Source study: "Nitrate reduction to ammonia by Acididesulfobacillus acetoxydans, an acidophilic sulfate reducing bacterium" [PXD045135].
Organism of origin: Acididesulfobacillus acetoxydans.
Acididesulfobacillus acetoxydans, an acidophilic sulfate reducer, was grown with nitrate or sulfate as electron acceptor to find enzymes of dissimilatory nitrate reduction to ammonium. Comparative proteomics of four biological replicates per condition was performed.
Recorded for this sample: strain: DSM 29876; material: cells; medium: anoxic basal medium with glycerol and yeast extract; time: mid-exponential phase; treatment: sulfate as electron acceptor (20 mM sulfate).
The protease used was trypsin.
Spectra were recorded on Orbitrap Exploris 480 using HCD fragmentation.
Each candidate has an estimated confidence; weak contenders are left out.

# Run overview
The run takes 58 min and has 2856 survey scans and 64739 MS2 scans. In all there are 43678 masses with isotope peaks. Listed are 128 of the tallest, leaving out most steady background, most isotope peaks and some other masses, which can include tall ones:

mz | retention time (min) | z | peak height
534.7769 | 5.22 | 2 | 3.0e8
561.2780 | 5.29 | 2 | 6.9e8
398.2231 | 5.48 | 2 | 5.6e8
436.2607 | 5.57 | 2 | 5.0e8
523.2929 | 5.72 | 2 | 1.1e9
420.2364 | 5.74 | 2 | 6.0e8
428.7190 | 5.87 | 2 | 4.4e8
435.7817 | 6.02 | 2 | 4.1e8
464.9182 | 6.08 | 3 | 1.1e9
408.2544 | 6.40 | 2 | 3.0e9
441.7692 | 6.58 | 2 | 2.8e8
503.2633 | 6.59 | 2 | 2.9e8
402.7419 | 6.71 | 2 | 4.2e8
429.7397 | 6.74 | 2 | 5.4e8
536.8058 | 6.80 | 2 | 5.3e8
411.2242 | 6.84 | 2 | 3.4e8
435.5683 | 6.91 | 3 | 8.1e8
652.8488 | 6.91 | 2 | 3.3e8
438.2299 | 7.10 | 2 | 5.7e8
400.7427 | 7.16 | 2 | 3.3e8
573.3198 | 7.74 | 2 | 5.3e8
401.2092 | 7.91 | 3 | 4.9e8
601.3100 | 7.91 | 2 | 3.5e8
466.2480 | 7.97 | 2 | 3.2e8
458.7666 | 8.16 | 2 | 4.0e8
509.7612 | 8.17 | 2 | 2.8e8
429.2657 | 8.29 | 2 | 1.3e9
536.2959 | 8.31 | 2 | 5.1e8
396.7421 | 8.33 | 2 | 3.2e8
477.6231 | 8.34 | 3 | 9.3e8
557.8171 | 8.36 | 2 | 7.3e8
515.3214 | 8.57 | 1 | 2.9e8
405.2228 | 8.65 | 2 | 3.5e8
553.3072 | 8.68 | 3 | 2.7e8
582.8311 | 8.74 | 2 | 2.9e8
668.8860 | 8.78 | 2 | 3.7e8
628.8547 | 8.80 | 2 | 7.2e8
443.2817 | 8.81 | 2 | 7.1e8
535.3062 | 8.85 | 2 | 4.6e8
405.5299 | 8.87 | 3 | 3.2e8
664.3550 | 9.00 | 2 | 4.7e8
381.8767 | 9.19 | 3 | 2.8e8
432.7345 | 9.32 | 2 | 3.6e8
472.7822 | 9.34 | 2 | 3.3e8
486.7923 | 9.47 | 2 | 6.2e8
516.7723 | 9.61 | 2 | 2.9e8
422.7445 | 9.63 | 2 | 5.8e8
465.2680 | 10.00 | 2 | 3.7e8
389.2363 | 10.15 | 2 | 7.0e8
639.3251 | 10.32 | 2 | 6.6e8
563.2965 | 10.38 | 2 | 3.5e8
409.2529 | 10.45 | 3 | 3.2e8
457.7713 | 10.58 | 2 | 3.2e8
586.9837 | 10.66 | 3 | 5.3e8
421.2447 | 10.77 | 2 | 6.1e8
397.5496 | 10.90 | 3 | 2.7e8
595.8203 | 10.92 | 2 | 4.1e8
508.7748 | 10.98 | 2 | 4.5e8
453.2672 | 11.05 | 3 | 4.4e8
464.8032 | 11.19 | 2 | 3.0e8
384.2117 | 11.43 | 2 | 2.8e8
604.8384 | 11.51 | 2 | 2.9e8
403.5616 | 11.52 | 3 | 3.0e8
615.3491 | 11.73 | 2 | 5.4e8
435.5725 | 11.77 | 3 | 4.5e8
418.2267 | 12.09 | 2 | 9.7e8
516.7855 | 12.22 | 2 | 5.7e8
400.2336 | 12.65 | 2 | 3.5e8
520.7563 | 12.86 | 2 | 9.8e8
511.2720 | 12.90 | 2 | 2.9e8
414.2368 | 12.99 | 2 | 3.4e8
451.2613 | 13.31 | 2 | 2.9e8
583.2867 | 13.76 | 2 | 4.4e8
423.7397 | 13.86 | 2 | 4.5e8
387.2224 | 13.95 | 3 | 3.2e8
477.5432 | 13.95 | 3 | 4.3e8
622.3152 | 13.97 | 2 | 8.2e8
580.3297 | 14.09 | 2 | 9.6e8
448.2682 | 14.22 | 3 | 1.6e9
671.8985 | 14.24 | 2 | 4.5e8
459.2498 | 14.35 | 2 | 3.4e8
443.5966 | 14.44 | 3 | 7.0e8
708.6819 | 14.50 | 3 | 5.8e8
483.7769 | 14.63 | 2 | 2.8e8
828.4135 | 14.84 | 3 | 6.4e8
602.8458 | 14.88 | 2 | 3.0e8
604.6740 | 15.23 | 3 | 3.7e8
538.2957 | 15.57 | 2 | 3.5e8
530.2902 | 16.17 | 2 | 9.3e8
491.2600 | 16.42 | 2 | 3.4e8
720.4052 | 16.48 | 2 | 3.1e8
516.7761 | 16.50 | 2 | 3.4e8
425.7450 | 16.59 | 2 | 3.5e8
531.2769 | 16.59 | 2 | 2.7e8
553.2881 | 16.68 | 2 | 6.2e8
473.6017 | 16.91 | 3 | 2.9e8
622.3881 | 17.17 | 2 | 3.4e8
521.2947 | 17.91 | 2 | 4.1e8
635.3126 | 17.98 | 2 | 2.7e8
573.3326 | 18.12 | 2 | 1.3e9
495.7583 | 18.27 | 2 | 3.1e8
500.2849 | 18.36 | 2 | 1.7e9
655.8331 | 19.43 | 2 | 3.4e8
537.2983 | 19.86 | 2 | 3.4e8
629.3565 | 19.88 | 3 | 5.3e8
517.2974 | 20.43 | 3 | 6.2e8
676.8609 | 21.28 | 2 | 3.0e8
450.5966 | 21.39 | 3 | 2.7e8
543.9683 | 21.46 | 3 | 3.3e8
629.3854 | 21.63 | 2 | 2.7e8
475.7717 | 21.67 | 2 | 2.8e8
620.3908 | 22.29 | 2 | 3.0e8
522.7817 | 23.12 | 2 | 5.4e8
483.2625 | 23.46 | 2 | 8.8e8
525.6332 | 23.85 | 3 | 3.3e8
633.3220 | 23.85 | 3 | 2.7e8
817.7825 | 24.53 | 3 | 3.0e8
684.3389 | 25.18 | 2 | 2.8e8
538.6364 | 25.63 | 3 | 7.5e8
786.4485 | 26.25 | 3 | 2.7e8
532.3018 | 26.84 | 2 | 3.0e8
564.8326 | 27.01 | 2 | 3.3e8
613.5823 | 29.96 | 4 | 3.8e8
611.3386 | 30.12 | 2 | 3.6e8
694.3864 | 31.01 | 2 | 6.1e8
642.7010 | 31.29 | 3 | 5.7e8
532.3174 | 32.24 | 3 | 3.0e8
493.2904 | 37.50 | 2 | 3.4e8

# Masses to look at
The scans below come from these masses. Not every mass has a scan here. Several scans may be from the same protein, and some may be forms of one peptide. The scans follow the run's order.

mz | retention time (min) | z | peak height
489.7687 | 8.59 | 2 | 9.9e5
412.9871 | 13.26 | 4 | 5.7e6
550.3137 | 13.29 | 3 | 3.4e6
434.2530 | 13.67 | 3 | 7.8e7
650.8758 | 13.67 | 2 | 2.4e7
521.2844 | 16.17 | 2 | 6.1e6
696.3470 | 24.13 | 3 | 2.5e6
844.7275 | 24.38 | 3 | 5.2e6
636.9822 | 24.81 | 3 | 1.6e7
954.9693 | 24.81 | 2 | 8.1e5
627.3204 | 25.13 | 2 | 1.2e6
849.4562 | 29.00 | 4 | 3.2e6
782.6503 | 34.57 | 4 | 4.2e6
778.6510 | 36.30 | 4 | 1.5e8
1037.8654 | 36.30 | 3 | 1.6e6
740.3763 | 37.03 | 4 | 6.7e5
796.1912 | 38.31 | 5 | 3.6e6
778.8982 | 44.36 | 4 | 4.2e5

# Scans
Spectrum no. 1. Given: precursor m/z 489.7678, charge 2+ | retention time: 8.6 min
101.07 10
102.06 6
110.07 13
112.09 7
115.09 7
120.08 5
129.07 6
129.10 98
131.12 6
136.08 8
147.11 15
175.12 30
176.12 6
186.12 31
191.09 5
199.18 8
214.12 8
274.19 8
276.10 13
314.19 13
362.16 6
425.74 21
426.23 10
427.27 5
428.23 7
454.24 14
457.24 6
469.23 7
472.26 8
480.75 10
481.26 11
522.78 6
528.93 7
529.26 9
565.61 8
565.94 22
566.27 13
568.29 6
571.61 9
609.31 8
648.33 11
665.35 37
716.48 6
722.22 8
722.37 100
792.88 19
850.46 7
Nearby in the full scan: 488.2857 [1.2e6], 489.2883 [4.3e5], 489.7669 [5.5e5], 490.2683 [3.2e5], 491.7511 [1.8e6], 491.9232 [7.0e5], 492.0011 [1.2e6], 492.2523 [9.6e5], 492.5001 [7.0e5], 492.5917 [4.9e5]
Assigned peaks:
y1 +R 175.12
y3 +YM 469.23
y4 +V 568.29
y5 +P 665.35
y6 +G 722.37
y7^2 +K 425.74
y8^2 +G 454.24
b2 +AG 129.07
b4 +KG 314.19
a2 101.07
int GK 186.12
imm R-NH3 112.09
imm Y 136.08
Possible peptides: {"AGKGPVYMR": 0.99}
Source protein: Adenylyl-sulfate reductase (DEACI_0465, A0A8S0XAH9)

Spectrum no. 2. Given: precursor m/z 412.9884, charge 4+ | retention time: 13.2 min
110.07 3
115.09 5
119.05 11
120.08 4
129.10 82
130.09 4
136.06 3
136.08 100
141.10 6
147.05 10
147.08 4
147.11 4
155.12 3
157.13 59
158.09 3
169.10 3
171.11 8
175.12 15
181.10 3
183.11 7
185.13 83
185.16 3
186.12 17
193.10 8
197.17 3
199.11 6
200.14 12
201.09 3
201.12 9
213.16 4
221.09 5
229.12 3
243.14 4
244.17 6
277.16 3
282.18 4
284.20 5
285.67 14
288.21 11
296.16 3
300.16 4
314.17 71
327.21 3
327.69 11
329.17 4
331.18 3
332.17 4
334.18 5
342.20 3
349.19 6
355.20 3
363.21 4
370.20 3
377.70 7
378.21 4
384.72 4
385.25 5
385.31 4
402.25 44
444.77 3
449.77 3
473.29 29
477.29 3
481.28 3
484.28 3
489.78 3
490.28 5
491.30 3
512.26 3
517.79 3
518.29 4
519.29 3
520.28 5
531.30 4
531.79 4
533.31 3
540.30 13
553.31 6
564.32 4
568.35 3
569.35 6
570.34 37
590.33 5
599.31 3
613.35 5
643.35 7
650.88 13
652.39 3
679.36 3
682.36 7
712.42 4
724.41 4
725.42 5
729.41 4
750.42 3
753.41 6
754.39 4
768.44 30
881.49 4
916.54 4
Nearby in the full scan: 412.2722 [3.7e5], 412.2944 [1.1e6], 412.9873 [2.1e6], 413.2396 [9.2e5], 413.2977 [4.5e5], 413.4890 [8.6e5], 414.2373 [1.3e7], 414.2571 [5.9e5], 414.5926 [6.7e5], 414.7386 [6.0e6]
Assigned peaks:
y1 +R 175.12
y2 +L 288.21
y3 +N 402.25
y4 +A 473.29
y5 +P 570.34
y5^2 285.67
y7 +PT 768.44
y7^2 384.72
y11^2 569.35
y12^2 +Y 650.88
b2 +YG 221.09
b3 +K 349.19
b4 +Y 512.26
b6 +GL 682.36
b7 +A 753.41
b8 +K 881.49
b9^2 +P 489.78
b10^2 +T 540.30
y1-NH3 158.09
y5-NH3 553.31
y5-NH3^2 277.16
y6-NH3^2 327.69
y7-H2O 750.42
b3-H2O 331.18
b3-NH3 332.17
b10-H2O^2 531.30
b10-NH3^2 531.79
a2 193.10
int PA-CO 141.10
int LA-CO 157.13
int PA 169.10
int GL 171.11
int PT-H2O 181.10
int LA 185.13
int GK 186.12
int PT 199.11
int AK 200.14
int PTP 296.16
int KPT 327.21
int YGL 334.18
imm Y 136.08
Possible peptides: {"YGKYGLAKPTPANLR": 0.99}
Source protein: Adenylyl-sulfate reductase (DEACI_0465, A0A8S0XAH9)

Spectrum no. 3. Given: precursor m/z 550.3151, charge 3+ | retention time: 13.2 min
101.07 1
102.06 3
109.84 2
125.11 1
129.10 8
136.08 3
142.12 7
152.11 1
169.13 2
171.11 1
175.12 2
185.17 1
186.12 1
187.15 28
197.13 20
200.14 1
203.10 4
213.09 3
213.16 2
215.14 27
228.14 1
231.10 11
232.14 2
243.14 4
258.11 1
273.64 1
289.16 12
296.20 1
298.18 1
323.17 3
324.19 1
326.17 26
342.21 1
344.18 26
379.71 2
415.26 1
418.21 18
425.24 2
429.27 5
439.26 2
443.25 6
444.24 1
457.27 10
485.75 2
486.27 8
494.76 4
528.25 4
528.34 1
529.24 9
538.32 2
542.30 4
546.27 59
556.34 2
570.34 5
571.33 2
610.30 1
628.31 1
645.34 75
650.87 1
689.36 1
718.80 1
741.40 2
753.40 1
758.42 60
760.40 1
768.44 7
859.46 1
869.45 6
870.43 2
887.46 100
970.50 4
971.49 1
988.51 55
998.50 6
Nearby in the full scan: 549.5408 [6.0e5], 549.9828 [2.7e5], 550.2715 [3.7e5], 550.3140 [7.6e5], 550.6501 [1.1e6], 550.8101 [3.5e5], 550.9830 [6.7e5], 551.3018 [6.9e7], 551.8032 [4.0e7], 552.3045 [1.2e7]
The same neutral mass as scan 2, in a different charge state and at about the same time. The peaks in common include that scan's b7, y1, y5, y7 and y12^2.
Assigned peaks:
y1 +R 175.12
y5 570.34
y7 +PT 768.44
y12^2 650.87
b7 753.40
imm Y 136.08
Possible peptides: {"YGKYGLAKPTPANLR": 0.90}
Source protein: Adenylyl-sulfate reductase (DEACI_0465, A0A8S0XAH9)
Further peaks fit a co-eluting peptide: ITELVQEGGR, 2+, precursor 551.30. Ions: b2 215.14, y2 232.14, y3 289.16, b3 344.18, y4 418.21, b4 457.27, y5 546.27, b5 556.34, y6 645.34, y7 758.42, y8 887.46, y9 988.51

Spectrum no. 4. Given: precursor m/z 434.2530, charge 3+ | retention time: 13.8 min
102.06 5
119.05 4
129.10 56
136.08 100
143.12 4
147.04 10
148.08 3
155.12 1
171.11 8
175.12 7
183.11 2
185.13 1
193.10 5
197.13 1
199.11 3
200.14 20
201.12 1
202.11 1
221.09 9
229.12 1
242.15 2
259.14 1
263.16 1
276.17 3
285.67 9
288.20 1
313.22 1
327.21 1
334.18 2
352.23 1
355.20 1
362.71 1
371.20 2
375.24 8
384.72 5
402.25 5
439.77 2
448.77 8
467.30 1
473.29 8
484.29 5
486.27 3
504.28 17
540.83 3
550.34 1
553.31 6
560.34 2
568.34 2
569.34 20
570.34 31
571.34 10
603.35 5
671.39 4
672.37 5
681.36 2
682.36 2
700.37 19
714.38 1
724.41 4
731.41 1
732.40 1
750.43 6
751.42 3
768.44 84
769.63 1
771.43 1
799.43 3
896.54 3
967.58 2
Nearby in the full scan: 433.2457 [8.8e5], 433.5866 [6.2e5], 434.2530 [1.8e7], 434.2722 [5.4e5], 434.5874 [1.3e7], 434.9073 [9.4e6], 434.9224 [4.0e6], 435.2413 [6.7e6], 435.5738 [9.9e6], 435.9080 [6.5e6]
Relative to scan 3, the neutral mass is about 348.19 Da lighter. The peaks in common include that scan's y1, y5 and y7.
Assigned peaks:
y1 +R 175.12
y2 +L 288.20
y3 +N 402.25
y4 +A 473.29
y5 +P 570.34
y5^2 285.67
y6 +T 671.39
y7 +P 768.44
y7^2 384.72
y8 +K 896.54
y8^2 448.77
y9 +A 967.58
y9^2 484.29
y10^2 +L 540.83
y11^2 +G 569.34
b2 +YG 221.09
b3 +L 334.18
b7 731.41
y5-NH3 553.31
y7-H2O 750.43
y7-NH3 751.42
y8-H2O^2 439.77
y11-H2O^2 560.34
b7-NH3 714.38
a2 193.10
int GL-CO 143.12
int GL 171.11
int LA 185.13
int PT 199.11
int AK 200.14
int GLA 242.15
int LAK 313.22
int KPT 327.21
imm Y 136.08
Possible peptides: {"YGLAKPTPANLR": 0.99}
Source protein: Adenylyl-sulfate reductase (DEACI_0465, A0A8S0XAH9)
Further peaks fit a co-eluting peptide: VRDLSEVEVTR, 3+, precursor 434.91. Ions: y2 276.17, b3 371.20, y3 375.24, y4 504.28, y5 603.35, b6 700.37, y6 732.40

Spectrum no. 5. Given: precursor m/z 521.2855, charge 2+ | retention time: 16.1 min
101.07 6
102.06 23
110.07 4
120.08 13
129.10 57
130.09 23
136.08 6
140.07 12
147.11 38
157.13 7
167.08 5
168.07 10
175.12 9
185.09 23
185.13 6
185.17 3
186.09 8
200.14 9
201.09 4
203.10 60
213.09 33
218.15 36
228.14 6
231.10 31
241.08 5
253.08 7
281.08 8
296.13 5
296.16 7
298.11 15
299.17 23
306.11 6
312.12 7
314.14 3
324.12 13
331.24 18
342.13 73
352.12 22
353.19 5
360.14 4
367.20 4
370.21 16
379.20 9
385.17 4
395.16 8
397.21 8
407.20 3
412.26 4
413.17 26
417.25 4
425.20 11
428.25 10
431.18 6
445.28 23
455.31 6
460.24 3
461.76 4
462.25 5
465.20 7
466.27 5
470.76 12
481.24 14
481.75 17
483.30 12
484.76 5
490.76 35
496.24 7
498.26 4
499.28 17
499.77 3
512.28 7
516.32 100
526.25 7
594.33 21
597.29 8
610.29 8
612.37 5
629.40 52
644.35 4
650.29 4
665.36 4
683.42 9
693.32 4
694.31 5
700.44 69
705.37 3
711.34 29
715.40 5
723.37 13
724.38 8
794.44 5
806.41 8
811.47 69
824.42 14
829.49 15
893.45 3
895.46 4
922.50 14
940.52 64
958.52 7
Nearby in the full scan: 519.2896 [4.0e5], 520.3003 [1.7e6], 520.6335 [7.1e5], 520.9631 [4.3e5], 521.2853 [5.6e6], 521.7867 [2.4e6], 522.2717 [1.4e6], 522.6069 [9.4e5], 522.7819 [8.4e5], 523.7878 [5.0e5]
Assigned peaks:
y1 +K 147.11
y2 +A 218.15
y3 +L 331.24
y4 +N 445.28
y5 +A 516.32
y6 +I 629.40
y7 +A 700.44
y8 +E(-h2o) 811.47
y9 +E 940.52
y9^2 470.76
b2 +TE 231.10
b3 +E(-h2o) 342.13
b4 +A 413.17
b5 +I 526.25
b6 +A 597.29
b7 +N 711.34
b8 +L 824.42
b9 +A 895.46
y1-H2O 129.10
y1-NH3 130.09
y2-H2O 200.14
y4-NH3 428.25
y7-NH3 683.42
y8-NH3 794.44
y9-H2O 922.50
y9-H2O^2 461.76
y9-NH3^2 462.25
b2-H2O 213.09
b3-H2O 324.12
b4-H2O 395.16
b7-H2O 693.32
b7-NH3 694.31
b8-H2O 806.41
a2 203.10
a3 314.14
a4 385.17
p-H2O^2 512.28
int AI-CO 157.13
int AI 185.13
int AN 186.09
int NL 228.14
int EE(-h2o) 241.08
int E(-h2o)AI 296.16
int IAN 299.17
int EE(-h2o)A 312.12
int E(-h2o)AIA 367.20
int AIAN 370.21
int IANL 412.26
int EE(-h2o)AI 425.20
imm E 102.06
Possible peptides: {"TEE(-h2o)AIANLAK": 0.85}
Source protein: Adenylyl-sulfate reductase (DEACI_0465, A0A8S0XAH9)

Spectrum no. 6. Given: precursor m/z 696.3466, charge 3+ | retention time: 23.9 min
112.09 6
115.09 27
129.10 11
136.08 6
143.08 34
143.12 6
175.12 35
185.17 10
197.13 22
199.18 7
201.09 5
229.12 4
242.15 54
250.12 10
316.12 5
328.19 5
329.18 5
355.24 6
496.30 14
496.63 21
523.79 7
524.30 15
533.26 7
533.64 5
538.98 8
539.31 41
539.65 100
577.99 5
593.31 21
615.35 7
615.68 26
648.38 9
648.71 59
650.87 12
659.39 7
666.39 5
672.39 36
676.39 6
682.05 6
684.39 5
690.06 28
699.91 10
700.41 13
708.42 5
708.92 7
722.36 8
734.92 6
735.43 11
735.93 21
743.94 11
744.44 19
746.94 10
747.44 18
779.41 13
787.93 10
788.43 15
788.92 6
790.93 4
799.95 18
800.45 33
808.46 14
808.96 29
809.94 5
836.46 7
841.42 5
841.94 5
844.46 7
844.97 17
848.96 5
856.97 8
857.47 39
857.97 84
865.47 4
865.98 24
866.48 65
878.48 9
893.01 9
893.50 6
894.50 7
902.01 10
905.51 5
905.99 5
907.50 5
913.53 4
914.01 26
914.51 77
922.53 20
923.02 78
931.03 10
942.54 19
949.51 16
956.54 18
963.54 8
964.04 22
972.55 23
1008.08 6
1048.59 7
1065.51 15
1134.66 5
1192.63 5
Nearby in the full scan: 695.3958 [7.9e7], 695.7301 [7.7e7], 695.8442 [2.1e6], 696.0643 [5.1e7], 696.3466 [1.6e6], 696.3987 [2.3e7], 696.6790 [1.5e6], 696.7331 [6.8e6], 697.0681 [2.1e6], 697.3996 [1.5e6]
Assigned peaks:
y1 +R 175.12
y6 722.36
y8 +GK 907.50
y15^2 841.42
a2 250.12
imm R-NH3 112.09
imm Y 136.08
Possible peptides: {"NYQTM(ox)LDLNAGKGPVYMR": 0.60}
Source protein: Adenylyl-sulfate reductase (DEACI_0465, A0A8S0XAH9), if the peptide is right

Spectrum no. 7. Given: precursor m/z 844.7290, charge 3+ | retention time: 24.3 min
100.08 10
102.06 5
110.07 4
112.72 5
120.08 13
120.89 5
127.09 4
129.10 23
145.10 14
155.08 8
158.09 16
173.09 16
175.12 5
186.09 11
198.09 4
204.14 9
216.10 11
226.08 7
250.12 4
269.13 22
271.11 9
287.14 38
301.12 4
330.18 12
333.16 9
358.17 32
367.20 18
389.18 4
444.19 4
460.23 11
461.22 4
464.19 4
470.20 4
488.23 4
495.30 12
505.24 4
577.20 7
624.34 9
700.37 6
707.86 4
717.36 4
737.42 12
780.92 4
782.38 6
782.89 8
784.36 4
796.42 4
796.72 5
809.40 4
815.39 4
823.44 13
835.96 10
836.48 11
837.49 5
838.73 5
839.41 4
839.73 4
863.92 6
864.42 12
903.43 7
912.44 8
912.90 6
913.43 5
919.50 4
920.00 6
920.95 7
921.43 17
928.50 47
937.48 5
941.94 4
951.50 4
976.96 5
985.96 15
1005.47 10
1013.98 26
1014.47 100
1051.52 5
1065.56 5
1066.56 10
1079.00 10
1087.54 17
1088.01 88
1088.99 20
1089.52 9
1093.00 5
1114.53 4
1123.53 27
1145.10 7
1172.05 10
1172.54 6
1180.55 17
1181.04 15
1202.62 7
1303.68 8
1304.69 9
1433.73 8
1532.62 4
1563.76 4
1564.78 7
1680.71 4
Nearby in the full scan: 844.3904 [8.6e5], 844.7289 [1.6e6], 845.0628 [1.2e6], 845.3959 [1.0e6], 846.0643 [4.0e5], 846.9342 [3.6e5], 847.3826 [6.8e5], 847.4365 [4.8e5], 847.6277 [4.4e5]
Assigned peaks:
y2 +GK 204.14
y3 +Y 367.20
y4 +K 495.30
y5 +E 624.34
y6 +L 737.42
y7 +V 836.48
y8 +D 951.50
y9 +N 1065.56
y10 +H 1202.62
y11 +T 1303.68
y13 +ME 1563.76
y13^2 782.38
y14^2 +Y 863.92
y15^2 +N(deam) 921.43
y16^2 +E 985.96
y17^2 +G 1014.47
y18^2 +F 1088.01
y19^2 +A 1123.53
y20^2 +N 1180.55
b2 +AT 173.09
b3 +N 287.14
b4 +A 358.17
b5 +F 505.24
y1-H2O 129.10
y12-H2O^2 707.86
y15-H2O^2 912.44
y15-NH3^2 912.90
y16-H2O^2 976.96
y17-H2O^2 1005.47
y18-H2O^2 1079.00
b2-H2O 155.08
b3-H2O 269.13
b5-NH3 488.23
a2 145.10
a4 330.18
p-H2O^3 838.73
int NA-CO 158.09
int NA 186.09
int TN-H2O 198.09
int TN 216.10
int NAF 333.16
imm E 102.06
imm H 110.07
imm F 120.08
y13^2 iso1 782.89
y14^2 iso1 864.42
y11 iso1 1304.69
y13 iso1 1564.78
Possible peptides: {"ATNAFGEN(deam)YMETHNDVLEKYGK": 0.90}
Source protein: Adenylyl-sulfate reductase (DEACI_0465, A0A8S0XAH9)

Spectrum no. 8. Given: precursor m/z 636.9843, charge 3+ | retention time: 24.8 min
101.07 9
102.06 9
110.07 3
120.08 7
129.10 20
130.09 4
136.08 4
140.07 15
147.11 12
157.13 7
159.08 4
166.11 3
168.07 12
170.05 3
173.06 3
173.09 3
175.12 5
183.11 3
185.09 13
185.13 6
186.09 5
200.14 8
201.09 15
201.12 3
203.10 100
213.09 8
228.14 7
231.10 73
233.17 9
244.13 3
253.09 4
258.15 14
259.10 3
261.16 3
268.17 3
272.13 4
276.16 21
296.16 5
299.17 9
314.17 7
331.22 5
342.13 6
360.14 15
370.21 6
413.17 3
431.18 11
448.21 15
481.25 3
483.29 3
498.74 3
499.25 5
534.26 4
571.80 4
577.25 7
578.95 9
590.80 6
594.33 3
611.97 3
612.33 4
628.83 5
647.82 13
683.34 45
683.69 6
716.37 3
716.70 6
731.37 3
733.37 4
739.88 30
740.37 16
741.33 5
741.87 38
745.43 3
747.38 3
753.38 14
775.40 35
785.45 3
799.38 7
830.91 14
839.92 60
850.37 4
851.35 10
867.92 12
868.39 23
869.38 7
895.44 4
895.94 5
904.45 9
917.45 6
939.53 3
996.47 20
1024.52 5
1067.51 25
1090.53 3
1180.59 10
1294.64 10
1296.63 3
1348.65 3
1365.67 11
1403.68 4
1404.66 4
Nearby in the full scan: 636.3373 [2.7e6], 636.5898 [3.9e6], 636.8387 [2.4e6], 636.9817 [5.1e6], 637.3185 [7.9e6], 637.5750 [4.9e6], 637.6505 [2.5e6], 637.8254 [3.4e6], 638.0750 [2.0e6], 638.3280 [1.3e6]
Compared with scan 5, the neutral mass is about 867.37 Da heavier. Recurring here: scan 5's b2 and y1. Moved by the same mass, divided by the ion's charge: scan 5's y9^2 to 904.45 (y16^2 here).
Assigned peaks:
y1 +K 147.11
y2 +E 276.16
y4 +GD 448.21
y5 +E 577.25
y8 +KQY 996.47
y8^2 498.74
y9 +A 1067.51
y9^2 534.26
y10 +L 1180.59
y10^2 590.80
y11 +N 1294.64
y11^2 647.82
y12 +A 1365.67
y12^2 683.34
y13^2 +I 739.88
y14^2 +A 775.40
y15^2 +E 839.92
y16^2 +E 904.45
b2 +TE 231.10
b3 +E 360.14
b4 +A 431.18
b13^2 731.37
y1-H2O 129.10
y1-NH3 130.09
y2-H2O 258.15
y7-H2O 850.37
y7-NH3 851.35
y12-NH3 1348.65
y15-H2O^2 830.91
y16-NH3^2 895.94
b2-H2O 213.09
b3-H2O 342.13
b4-H2O 413.17
a2 203.10
int AI-CO 157.13
int GD 173.06
int EA-CO 173.09
int AI 185.13
int AN 186.09
int AK 200.14
int EA 201.09
int NL 228.14
int EE 259.10
int EAI-H2O 296.16
int IAN 299.17
int EAI 314.17
int AIAN 370.21
imm Q 101.07
imm E 102.06
imm Y 136.08
Possible peptides: {"TEEAIANLAKQYEGDEK": 0.99}
Source protein: Adenylyl-sulfate reductase (DEACI_0465, A0A8S0XAH9)

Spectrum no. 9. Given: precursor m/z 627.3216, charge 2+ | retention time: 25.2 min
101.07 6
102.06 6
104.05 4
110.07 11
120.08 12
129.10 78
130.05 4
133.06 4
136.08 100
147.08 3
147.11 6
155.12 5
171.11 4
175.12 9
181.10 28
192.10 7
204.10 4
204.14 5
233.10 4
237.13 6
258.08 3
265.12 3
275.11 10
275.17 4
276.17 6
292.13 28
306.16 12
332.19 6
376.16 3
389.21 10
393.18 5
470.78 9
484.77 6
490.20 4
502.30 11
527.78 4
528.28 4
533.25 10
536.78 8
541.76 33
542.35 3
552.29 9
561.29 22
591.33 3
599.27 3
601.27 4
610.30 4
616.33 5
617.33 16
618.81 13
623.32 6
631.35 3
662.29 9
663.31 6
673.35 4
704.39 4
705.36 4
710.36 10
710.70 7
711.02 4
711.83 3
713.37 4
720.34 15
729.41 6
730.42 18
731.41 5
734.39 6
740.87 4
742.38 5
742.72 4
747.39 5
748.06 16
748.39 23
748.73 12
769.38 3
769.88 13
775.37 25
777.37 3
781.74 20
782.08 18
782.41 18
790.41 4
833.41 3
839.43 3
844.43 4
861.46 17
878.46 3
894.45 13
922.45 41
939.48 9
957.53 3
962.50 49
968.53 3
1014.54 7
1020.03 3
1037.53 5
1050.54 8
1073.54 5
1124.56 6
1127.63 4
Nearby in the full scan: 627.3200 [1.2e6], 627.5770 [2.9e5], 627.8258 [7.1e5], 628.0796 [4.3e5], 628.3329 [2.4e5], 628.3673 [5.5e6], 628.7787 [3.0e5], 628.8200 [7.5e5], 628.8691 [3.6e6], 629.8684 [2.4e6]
Assigned peaks:
y1 +K 147.11
y2 +G 204.14
y3 +A 275.17
y4 +N 389.21
y5 +L 502.30
y6 +D 617.33
y7 +L 730.42
y8 +M 861.46
y9 +T 962.50
b2 +YQ 292.13
b3 +T 393.18
y1-H2O 129.10
y8-NH3 844.43
y10-NH3 1073.54
y10-H2O^2 536.78
b2-NH3 275.11
p-NH3^2 618.81
imm Q 101.07
imm M 104.05
imm Y 136.08
Possible peptides: {"YQTMLDLNAGK": 0.90}
Source protein: Adenylyl-sulfate reductase (DEACI_0465, A0A8S0XAH9)

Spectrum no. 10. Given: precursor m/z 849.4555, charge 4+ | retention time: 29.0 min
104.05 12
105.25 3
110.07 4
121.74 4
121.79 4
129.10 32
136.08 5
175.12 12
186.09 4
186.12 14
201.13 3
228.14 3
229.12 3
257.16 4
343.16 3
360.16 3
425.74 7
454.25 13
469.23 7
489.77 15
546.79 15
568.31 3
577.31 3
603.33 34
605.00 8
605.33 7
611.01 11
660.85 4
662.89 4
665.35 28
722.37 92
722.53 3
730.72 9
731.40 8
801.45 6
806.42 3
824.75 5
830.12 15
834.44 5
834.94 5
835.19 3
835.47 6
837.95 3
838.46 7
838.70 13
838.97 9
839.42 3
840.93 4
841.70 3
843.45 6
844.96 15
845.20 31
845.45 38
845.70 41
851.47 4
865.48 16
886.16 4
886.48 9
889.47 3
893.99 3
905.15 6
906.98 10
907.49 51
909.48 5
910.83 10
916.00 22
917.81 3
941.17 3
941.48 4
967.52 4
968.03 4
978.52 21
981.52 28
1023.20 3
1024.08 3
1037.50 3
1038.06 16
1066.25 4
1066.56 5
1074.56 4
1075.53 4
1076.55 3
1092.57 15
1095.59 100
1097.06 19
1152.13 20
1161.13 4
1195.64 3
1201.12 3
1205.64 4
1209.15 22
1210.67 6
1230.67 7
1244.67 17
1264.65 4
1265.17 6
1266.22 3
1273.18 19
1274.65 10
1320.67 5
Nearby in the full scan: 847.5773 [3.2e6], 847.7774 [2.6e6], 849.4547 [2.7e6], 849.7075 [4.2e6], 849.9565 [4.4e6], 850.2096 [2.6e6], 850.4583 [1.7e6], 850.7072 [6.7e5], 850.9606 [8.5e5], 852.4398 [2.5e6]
Against scan 1, this peptide measures about 2416.27 Da heavier. Shared peaks include that scan's y1, y3, y5, y6, y7^2 and y8^2.
Assigned peaks:
y1 +R 175.12
y3 +YM 469.23
y5 +PV 665.35
y6 +G 722.37
y7^2 +K 425.74
y8 +G 907.49
y8^2 454.25
y9 +A 978.52
y9^2 489.77
y10 +N 1092.57
y10^2 546.79
y11 +L 1205.64
y11^2 603.33
y12 +D 1320.67
y12^2 660.85
b15^3 577.31
b18^2 +TML 1038.06
b19^3 +D 730.72
b21^3 +LN 806.42
y10-NH3 1075.53
b16-H2O^2 906.98
b23-NH3^2 1264.65
p-H2O^4 844.96
p-NH3^4 845.20
int AGK 257.16
int DLN 343.16
int MLD 360.16
imm M 104.05
imm Y 136.08
p-NH3^4 iso1 845.45
p-NH3^4 iso2 845.70
Possible peptides: {"YGLAK(ac)PTPANLRNYQTMLDLNAGKGPVYMR": 0.85, "(ac)-YGLAKPTPANLRNYQTMLDLNAGKGPVYMR": 0.05}
The fragments leave the site open.
Source protein: Adenylyl-sulfate reductase (DEACI_0465, A0A8S0XAH9)

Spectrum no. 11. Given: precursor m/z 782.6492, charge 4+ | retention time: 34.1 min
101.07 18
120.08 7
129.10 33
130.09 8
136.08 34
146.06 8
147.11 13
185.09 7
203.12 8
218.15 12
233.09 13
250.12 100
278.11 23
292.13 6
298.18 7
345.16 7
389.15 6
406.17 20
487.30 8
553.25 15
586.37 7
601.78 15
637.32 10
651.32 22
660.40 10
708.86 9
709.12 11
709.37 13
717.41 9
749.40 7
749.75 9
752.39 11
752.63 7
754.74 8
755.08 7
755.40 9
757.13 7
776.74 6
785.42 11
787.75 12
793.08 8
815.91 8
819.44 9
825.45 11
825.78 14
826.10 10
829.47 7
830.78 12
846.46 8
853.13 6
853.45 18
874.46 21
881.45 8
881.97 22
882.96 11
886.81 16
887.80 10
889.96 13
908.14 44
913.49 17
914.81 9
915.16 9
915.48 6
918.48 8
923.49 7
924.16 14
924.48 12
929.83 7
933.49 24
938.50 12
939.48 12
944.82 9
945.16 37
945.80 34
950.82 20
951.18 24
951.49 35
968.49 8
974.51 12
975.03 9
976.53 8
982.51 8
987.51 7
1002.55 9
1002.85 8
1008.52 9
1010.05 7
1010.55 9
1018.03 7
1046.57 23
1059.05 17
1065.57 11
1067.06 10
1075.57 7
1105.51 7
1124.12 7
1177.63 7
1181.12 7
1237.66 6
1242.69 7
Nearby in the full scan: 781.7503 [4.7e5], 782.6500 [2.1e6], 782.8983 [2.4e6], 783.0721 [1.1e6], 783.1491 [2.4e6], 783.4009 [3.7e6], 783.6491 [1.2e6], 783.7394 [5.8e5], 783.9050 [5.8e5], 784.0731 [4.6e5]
Assigned peaks:
y1 +K 147.11
y2 +A 218.15
y8 829.47
y13^2 755.40
y15^2 +PV 853.45
y16^2 +G 881.97
y18^2 +GK 974.51
y19^2 +A 1010.05
y20^2 +N 1067.06
y21^3 +L 749.40
y22^2 +D 1181.12
y22^3 787.75
y23^2 +L 1237.66
y23^3 825.45
y24^3 +M(ox) 874.46
y25^3 +T 908.14
y26^3 +Q 950.82
b2 +NY 278.11
b3 +Q 406.17
y1-H2O 129.10
y1-NH3 130.09
b3-NH3 389.15
a2 250.12
imm Q 101.07
imm Y 136.08
y19^2 iso1 1010.55
Possible peptides: {"NYQTM(ox)LDLNAGKGPVYMRTEEAIANLAK": 0.99}
Source protein: Adenylyl-sulfate reductase (DEACI_0465, A0A8S0XAH9)
Further peaks fit a co-eluting peptide: MVNIAMHGHNPVLSEMVVAAAR, 3+, precursor 783.07. Ions: b3 345.16, y5 487.30, y6 586.37, y7 717.41, y9 933.49, y10 1046.57, b10 1105.51, y12 1242.69

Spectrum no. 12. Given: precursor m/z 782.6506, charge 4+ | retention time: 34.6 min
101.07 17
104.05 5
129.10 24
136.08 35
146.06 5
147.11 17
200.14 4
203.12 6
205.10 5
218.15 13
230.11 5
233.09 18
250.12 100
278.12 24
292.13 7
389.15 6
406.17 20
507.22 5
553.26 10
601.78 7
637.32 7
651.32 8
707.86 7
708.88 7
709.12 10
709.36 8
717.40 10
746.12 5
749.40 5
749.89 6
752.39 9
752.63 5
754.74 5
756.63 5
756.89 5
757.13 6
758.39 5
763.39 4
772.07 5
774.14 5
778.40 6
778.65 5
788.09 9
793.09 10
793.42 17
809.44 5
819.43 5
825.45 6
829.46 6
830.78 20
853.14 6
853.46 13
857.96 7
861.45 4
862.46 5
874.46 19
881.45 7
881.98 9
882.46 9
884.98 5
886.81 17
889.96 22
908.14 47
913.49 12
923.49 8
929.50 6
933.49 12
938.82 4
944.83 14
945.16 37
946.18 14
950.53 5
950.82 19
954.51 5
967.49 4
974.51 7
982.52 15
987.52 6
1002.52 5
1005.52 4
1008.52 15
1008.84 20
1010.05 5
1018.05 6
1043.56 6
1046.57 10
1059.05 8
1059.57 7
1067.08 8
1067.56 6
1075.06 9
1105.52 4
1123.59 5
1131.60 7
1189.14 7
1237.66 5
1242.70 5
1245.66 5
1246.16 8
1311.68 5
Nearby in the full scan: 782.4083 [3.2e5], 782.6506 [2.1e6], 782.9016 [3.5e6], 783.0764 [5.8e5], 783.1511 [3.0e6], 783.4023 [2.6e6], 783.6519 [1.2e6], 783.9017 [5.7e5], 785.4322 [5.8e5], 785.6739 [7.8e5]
The same precursor as scan 11. A modification may sit on another residue here, which would move the fragments between the two sites. The peaks in common include scan 11's b2, b3, y1, y2, y24^3, y25^3 and y26^3.
Assigned peaks:
y1 +K 147.11
y2 +A 218.15
y10 1059.57
y13^2 +YM(ox)R 763.39
y15^2 +PV 861.45
y16^2 +G 889.96
y18^2 +GK 982.52
y19^2 +A 1018.05
y20^2 +N 1075.06
y21^2 +L 1131.60
y21^3 754.74
y22^2 +D 1189.14
y22^3 793.09
y23^2 +L 1245.66
y23^3 830.78
y24^3 +M 874.46
y25^3 +T 908.14
y26^3 +Q 950.82
b2 +NY 278.12
b3 +Q 406.17
b4 +T 507.22
y1-H2O 129.10
y2-H2O 200.14
y16-CH4SO^2 857.96
y16-NH3^2 881.45
y18-CH4SO^2 950.53
b3-NH3 389.15
a2 250.12
p-NH3^4 778.40
int QT 230.11
int YQ 292.13
imm Q 101.07
imm M 104.05
imm Y 136.08
p-NH3^4 iso1 778.65
y22^3 iso1 793.42
y23^2 iso1 1246.16
Possible peptides: {"NYQTMLDLNAGKGPVYM(ox)RTEEAIANLAK": 0.99}
Source protein: Adenylyl-sulfate reductase (DEACI_0465, A0A8S0XAH9)

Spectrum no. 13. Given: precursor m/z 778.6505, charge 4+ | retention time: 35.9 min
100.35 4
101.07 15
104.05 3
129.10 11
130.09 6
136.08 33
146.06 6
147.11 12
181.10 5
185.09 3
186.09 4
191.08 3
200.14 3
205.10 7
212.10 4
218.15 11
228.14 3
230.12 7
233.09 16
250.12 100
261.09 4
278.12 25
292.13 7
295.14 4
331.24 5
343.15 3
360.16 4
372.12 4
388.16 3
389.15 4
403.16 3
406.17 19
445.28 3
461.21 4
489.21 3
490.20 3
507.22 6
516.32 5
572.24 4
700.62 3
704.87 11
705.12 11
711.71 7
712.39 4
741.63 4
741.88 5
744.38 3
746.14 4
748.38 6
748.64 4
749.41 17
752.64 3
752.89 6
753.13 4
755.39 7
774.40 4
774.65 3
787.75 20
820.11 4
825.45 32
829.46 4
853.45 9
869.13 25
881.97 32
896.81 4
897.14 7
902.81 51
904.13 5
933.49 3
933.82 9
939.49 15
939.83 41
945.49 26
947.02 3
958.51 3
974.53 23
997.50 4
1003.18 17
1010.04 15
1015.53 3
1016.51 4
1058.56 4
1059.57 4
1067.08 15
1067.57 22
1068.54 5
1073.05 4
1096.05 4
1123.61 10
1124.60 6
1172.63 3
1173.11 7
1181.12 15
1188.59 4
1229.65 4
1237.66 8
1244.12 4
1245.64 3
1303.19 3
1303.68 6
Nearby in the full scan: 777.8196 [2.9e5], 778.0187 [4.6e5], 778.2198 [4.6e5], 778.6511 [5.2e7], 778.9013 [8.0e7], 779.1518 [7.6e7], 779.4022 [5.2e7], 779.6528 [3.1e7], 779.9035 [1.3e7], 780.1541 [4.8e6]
Compared with scan 11, the neutral mass is about 15.99 Da lighter. Recurring here: scan 11's y18^2, y19^2, y20^2, y21^3, y22^2, y22^3, y23^2 and y23^3. Moved by the same mass, divided by the ion's charge: scan 11's y24^3 to 869.13, y25^3 to 902.81, y26^3 to 945.49.
Assigned peaks:
y1 +K 147.11
y2 +A 218.15
y3 +L 331.24
y4 +N 445.28
y5 +A 516.32
y9 958.51
y10 +T 1059.57
y13^2 +YMR 755.39
y15^2 +PV 853.45
y16^2 +G 881.97
y18^2 +GK 974.53
y19^2 +A 1010.04
y20^2 +N 1067.08
y20^3 711.71
y21^2 +L 1123.61
y21^3 749.41
y22^2 +D 1181.12
y22^3 787.75
y23^2 +L 1237.66
y23^3 825.45
y24^2 +M 1303.19
y24^3 869.13
y25^3 +T 902.81
y26^3 +Q 945.49
b2 +NY 278.12
b3 +Q 406.17
b4 +T 507.22
y1-H2O 129.10
y1-NH3 130.09
y2-H2O 200.14
y20-NH3^2 1058.56
y22-NH3^2 1172.63
b2-NH3 261.09
b3-H2O 388.16
b3-NH3 389.15
b4-H2O 489.21
b4-NH3 490.20
b19-H2O^2 1068.54
a2 250.12
p-NH3^4 774.40
int NA 186.09
int QT-H2O 212.10
int LN 228.14
int QT 230.12
int YQ 292.13
int MLD 360.16
int TMLD 461.21
int PVYMRT 748.38
imm Q 101.07
imm M 104.05
imm Y 136.08
p-NH3^4 iso1 774.65
y24^2 iso1 1303.68
Possible peptides: {"NYQTMLDLNAGKGPVYMRTEEAIANLAK": 0.99}
Source protein: Adenylyl-sulfate reductase (DEACI_0465, A0A8S0XAH9)

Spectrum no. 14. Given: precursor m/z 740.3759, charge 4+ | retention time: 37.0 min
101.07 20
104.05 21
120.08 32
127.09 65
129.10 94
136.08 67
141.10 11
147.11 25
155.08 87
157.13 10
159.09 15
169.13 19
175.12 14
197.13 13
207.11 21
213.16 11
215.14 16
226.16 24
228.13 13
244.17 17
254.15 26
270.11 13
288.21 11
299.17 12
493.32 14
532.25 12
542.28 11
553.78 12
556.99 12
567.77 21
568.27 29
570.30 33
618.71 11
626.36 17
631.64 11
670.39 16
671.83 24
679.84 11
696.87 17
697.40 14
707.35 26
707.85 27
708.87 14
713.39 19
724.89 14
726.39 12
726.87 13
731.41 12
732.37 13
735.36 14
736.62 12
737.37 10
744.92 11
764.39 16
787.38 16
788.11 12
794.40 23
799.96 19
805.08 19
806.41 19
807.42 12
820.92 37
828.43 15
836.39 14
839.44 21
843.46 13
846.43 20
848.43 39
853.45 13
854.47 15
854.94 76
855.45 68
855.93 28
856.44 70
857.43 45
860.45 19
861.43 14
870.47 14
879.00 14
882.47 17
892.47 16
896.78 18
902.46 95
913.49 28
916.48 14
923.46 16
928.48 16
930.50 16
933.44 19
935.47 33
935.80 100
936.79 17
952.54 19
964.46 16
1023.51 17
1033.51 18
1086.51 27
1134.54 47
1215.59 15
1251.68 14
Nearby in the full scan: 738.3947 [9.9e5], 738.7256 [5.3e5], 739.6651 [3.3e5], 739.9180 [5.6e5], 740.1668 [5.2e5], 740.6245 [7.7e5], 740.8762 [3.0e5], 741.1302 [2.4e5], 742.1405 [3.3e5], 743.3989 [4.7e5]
Assigned peaks:
y1 +K 147.11
y4 +KAF 493.32
y6 +DE 737.37
y7 +G 794.40
y8 +E 923.46
y9 +Y 1086.51
y11^2 +KQ 671.83
y12^2 +A 707.35
y14^2 +NL 820.92
y15^2 +A 856.44
y23^3 902.46
y24^3 +V 935.47
b2 +GP 155.08
b3 +V 254.15
b9^2 532.25
b10 +A 1134.54
b10^2 567.77
y1-H2O 129.10
b7-H2O 787.38
b13-H2O^2 707.85
b14-H2O^2 764.39
b17-NH3^2 928.48
a2 127.09
a3 226.16
int IAN 299.17
imm Q 101.07
imm M 104.05
imm F 120.08
imm Y 136.08
b10^2 iso1 568.27
y24^3 iso1 935.80
Possible peptides: {"GPVYMRTEEAIANLAKQYEGDEKAFK": 0.99}
Source protein: Adenylyl-sulfate reductase (DEACI_0465, A0A8S0XAH9)

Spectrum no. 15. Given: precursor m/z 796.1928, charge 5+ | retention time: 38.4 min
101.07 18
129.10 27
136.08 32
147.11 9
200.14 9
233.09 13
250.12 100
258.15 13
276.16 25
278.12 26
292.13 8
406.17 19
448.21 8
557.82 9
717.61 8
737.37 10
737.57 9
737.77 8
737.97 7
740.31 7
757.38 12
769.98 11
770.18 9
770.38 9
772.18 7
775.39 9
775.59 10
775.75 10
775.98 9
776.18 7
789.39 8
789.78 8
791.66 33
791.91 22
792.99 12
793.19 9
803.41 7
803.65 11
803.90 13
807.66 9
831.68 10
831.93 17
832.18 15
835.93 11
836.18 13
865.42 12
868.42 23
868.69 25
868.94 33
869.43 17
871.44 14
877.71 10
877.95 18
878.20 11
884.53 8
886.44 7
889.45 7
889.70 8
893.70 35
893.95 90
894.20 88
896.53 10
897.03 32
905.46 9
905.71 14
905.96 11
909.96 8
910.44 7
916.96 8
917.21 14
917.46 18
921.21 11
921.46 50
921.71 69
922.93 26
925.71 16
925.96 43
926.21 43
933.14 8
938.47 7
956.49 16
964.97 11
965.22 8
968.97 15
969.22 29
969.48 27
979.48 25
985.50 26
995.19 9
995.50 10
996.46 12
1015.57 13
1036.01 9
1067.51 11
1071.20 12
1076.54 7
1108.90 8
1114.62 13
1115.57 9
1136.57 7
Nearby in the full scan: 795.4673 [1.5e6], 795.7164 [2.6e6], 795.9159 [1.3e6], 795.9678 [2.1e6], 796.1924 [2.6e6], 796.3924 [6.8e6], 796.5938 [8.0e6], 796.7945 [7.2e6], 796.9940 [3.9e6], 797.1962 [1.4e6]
Assigned peaks:
y1 +K 147.11
y2 +E 276.16
y4 +GD 448.21
y6 +YE 740.31
y8 +KQ 996.46
y9 +A 1067.51
y25^3 938.47
b2 +NY 278.12
b3 +Q 406.17
y1-H2O 129.10
y2-H2O 258.15
a2 250.12
imm Q 101.07
imm Y 136.08
Possible peptides: {"NYQTMLDLNAGKGPVYM(ox)RTEEAIANLAKQYEGDEK": 0.45, "NYQTM(ox)LDLNAGKGPVYMRTEEAIANLAKQYEGDEK": 0.40}
The fragments leave the site open.
Source protein: Adenylyl-sulfate reductase (DEACI_0465, A0A8S0XAH9)

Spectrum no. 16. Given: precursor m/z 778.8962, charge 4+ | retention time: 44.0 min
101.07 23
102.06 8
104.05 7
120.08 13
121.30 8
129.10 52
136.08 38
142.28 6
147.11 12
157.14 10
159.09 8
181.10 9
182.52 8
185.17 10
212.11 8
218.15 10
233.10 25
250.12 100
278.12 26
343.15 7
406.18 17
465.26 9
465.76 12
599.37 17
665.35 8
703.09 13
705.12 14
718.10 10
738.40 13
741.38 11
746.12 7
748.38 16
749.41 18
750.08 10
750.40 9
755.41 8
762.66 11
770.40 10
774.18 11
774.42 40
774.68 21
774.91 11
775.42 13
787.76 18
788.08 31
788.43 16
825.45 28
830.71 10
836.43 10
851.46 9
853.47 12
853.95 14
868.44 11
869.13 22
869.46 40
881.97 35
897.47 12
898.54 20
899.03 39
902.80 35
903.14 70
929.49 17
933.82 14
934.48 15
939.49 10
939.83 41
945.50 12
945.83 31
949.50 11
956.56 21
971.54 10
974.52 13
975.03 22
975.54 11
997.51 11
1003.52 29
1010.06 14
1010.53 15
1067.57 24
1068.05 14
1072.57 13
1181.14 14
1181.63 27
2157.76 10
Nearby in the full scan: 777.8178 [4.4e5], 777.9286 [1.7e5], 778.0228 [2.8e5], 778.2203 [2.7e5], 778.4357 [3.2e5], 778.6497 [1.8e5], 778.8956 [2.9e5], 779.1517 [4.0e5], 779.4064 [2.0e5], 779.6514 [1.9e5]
Against scan 13, the neutral mass is about 0.98 Da heavier. The peaks in common include scan 13's b3, y1, y2, y13^2, y15^2, y16^2, y18^2 and y19^2. Shifted by that mass, divided by the ion's charge: scan 13's y20^2 to 1067.57, y22^2 to 1181.63, y22^3 to 788.08, y24^3 to 869.46, y25^3 to 903.14.
Assigned peaks:
y1 +K 147.11
y2 +A 218.15
y13^2 755.41
y15^2 +PV 853.47
y16^2 +G 881.97
y18^2 +GK 974.52
y19^2 +A 1010.06
y20^2 +N(deam) 1067.57
y22^2 +DL 1181.63
y22^3 788.08
y24^3 +ML 869.46
y25^3 +T 903.14
y26^3 +Q 945.83
b2 +NY 278.12
b3 +Q 406.18
y1-H2O 129.10
y12-NH3^2 665.35
a2 250.12
imm Q 101.07
imm E 102.06
imm M 104.05
imm Y 136.08
y18^2 iso1 975.03
Possible peptides: {"NYQTMLDLN(deam)AGKGPVYMRTEEAIANLAK": 0.70}
Source protein: Adenylyl-sulfate reductase (DEACI_0465, A0A8S0XAH9), if the peptide is right

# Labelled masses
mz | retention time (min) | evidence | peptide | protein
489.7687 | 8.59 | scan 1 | AGKGPVYMR | Adenylyl-sulfate reductase (A0A8S0XAH9)
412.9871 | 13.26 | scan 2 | YGKYGLAKPTPANLR | Adenylyl-sulfate reductase (A0A8S0XAH9)
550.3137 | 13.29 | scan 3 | YGKYGLAKPTPANLR | Adenylyl-sulfate reductase (A0A8S0XAH9)
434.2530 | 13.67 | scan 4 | YGLAKPTPANLR | Adenylyl-sulfate reductase (A0A8S0XAH9)
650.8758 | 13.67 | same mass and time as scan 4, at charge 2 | YGLAKPTPANLR | Adenylyl-sulfate reductase (A0A8S0XAH9)
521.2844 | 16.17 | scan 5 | TEE(-h2o)AIANLAK | Adenylyl-sulfate reductase (A0A8S0XAH9)
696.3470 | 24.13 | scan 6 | NYQTM(ox)LDLNAGKGPVYMR (uncertain) | Adenylyl-sulfate reductase (A0A8S0XAH9), if the peptide is right
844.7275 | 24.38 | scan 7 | ATNAFGEN(deam)YMETHNDVLEKYGK | Adenylyl-sulfate reductase (A0A8S0XAH9)
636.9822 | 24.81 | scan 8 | TEEAIANLAKQYEGDEK | Adenylyl-sulfate reductase (A0A8S0XAH9)
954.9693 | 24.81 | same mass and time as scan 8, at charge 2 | TEEAIANLAKQYEGDEK | Adenylyl-sulfate reductase (A0A8S0XAH9)
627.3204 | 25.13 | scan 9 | YQTMLDLNAGK | Adenylyl-sulfate reductase (A0A8S0XAH9)
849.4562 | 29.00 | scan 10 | YGLAK(ac)PTPANLRNYQTMLDLNAGKGPVYMR (site uncertain) | Adenylyl-sulfate reductase (A0A8S0XAH9)
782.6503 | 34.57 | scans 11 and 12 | NYQTM(ox)LDLNAGKGPVYMRTEEAIANLAK | Adenylyl-sulfate reductase (A0A8S0XAH9)
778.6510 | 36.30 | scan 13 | NYQTMLDLNAGKGPVYMRTEEAIANLAK | Adenylyl-sulfate reductase (A0A8S0XAH9)
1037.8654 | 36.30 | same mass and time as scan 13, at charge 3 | NYQTMLDLNAGKGPVYMRTEEAIANLAK | Adenylyl-sulfate reductase (A0A8S0XAH9)
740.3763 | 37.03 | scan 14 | GPVYMRTEEAIANLAKQYEGDEKAFK | Adenylyl-sulfate reductase (A0A8S0XAH9)
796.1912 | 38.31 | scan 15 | NYQTMLDLNAGKGPVYM(ox)RTEEAIANLAKQYEGDEK (site uncertain) | Adenylyl-sulfate reductase (A0A8S0XAH9)
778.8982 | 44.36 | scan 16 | NYQTMLDLN(deam)AGKGPVYMRTEEAIANLAK (uncertain) | Adenylyl-sulfate reductase (A0A8S0XAH9), if the peptide is right

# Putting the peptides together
- Scans 1, 2, 3, 4, 5, 7, 8, 9, 10, 11, 12, 13, 14 and 15: 11 peptides of Adenylyl-sulfate reductase (DEACI_0465, A0A8S0XAH9). These scans cover residues 267-338 of its 629 residues. Scans 6 and 16 may belong here too.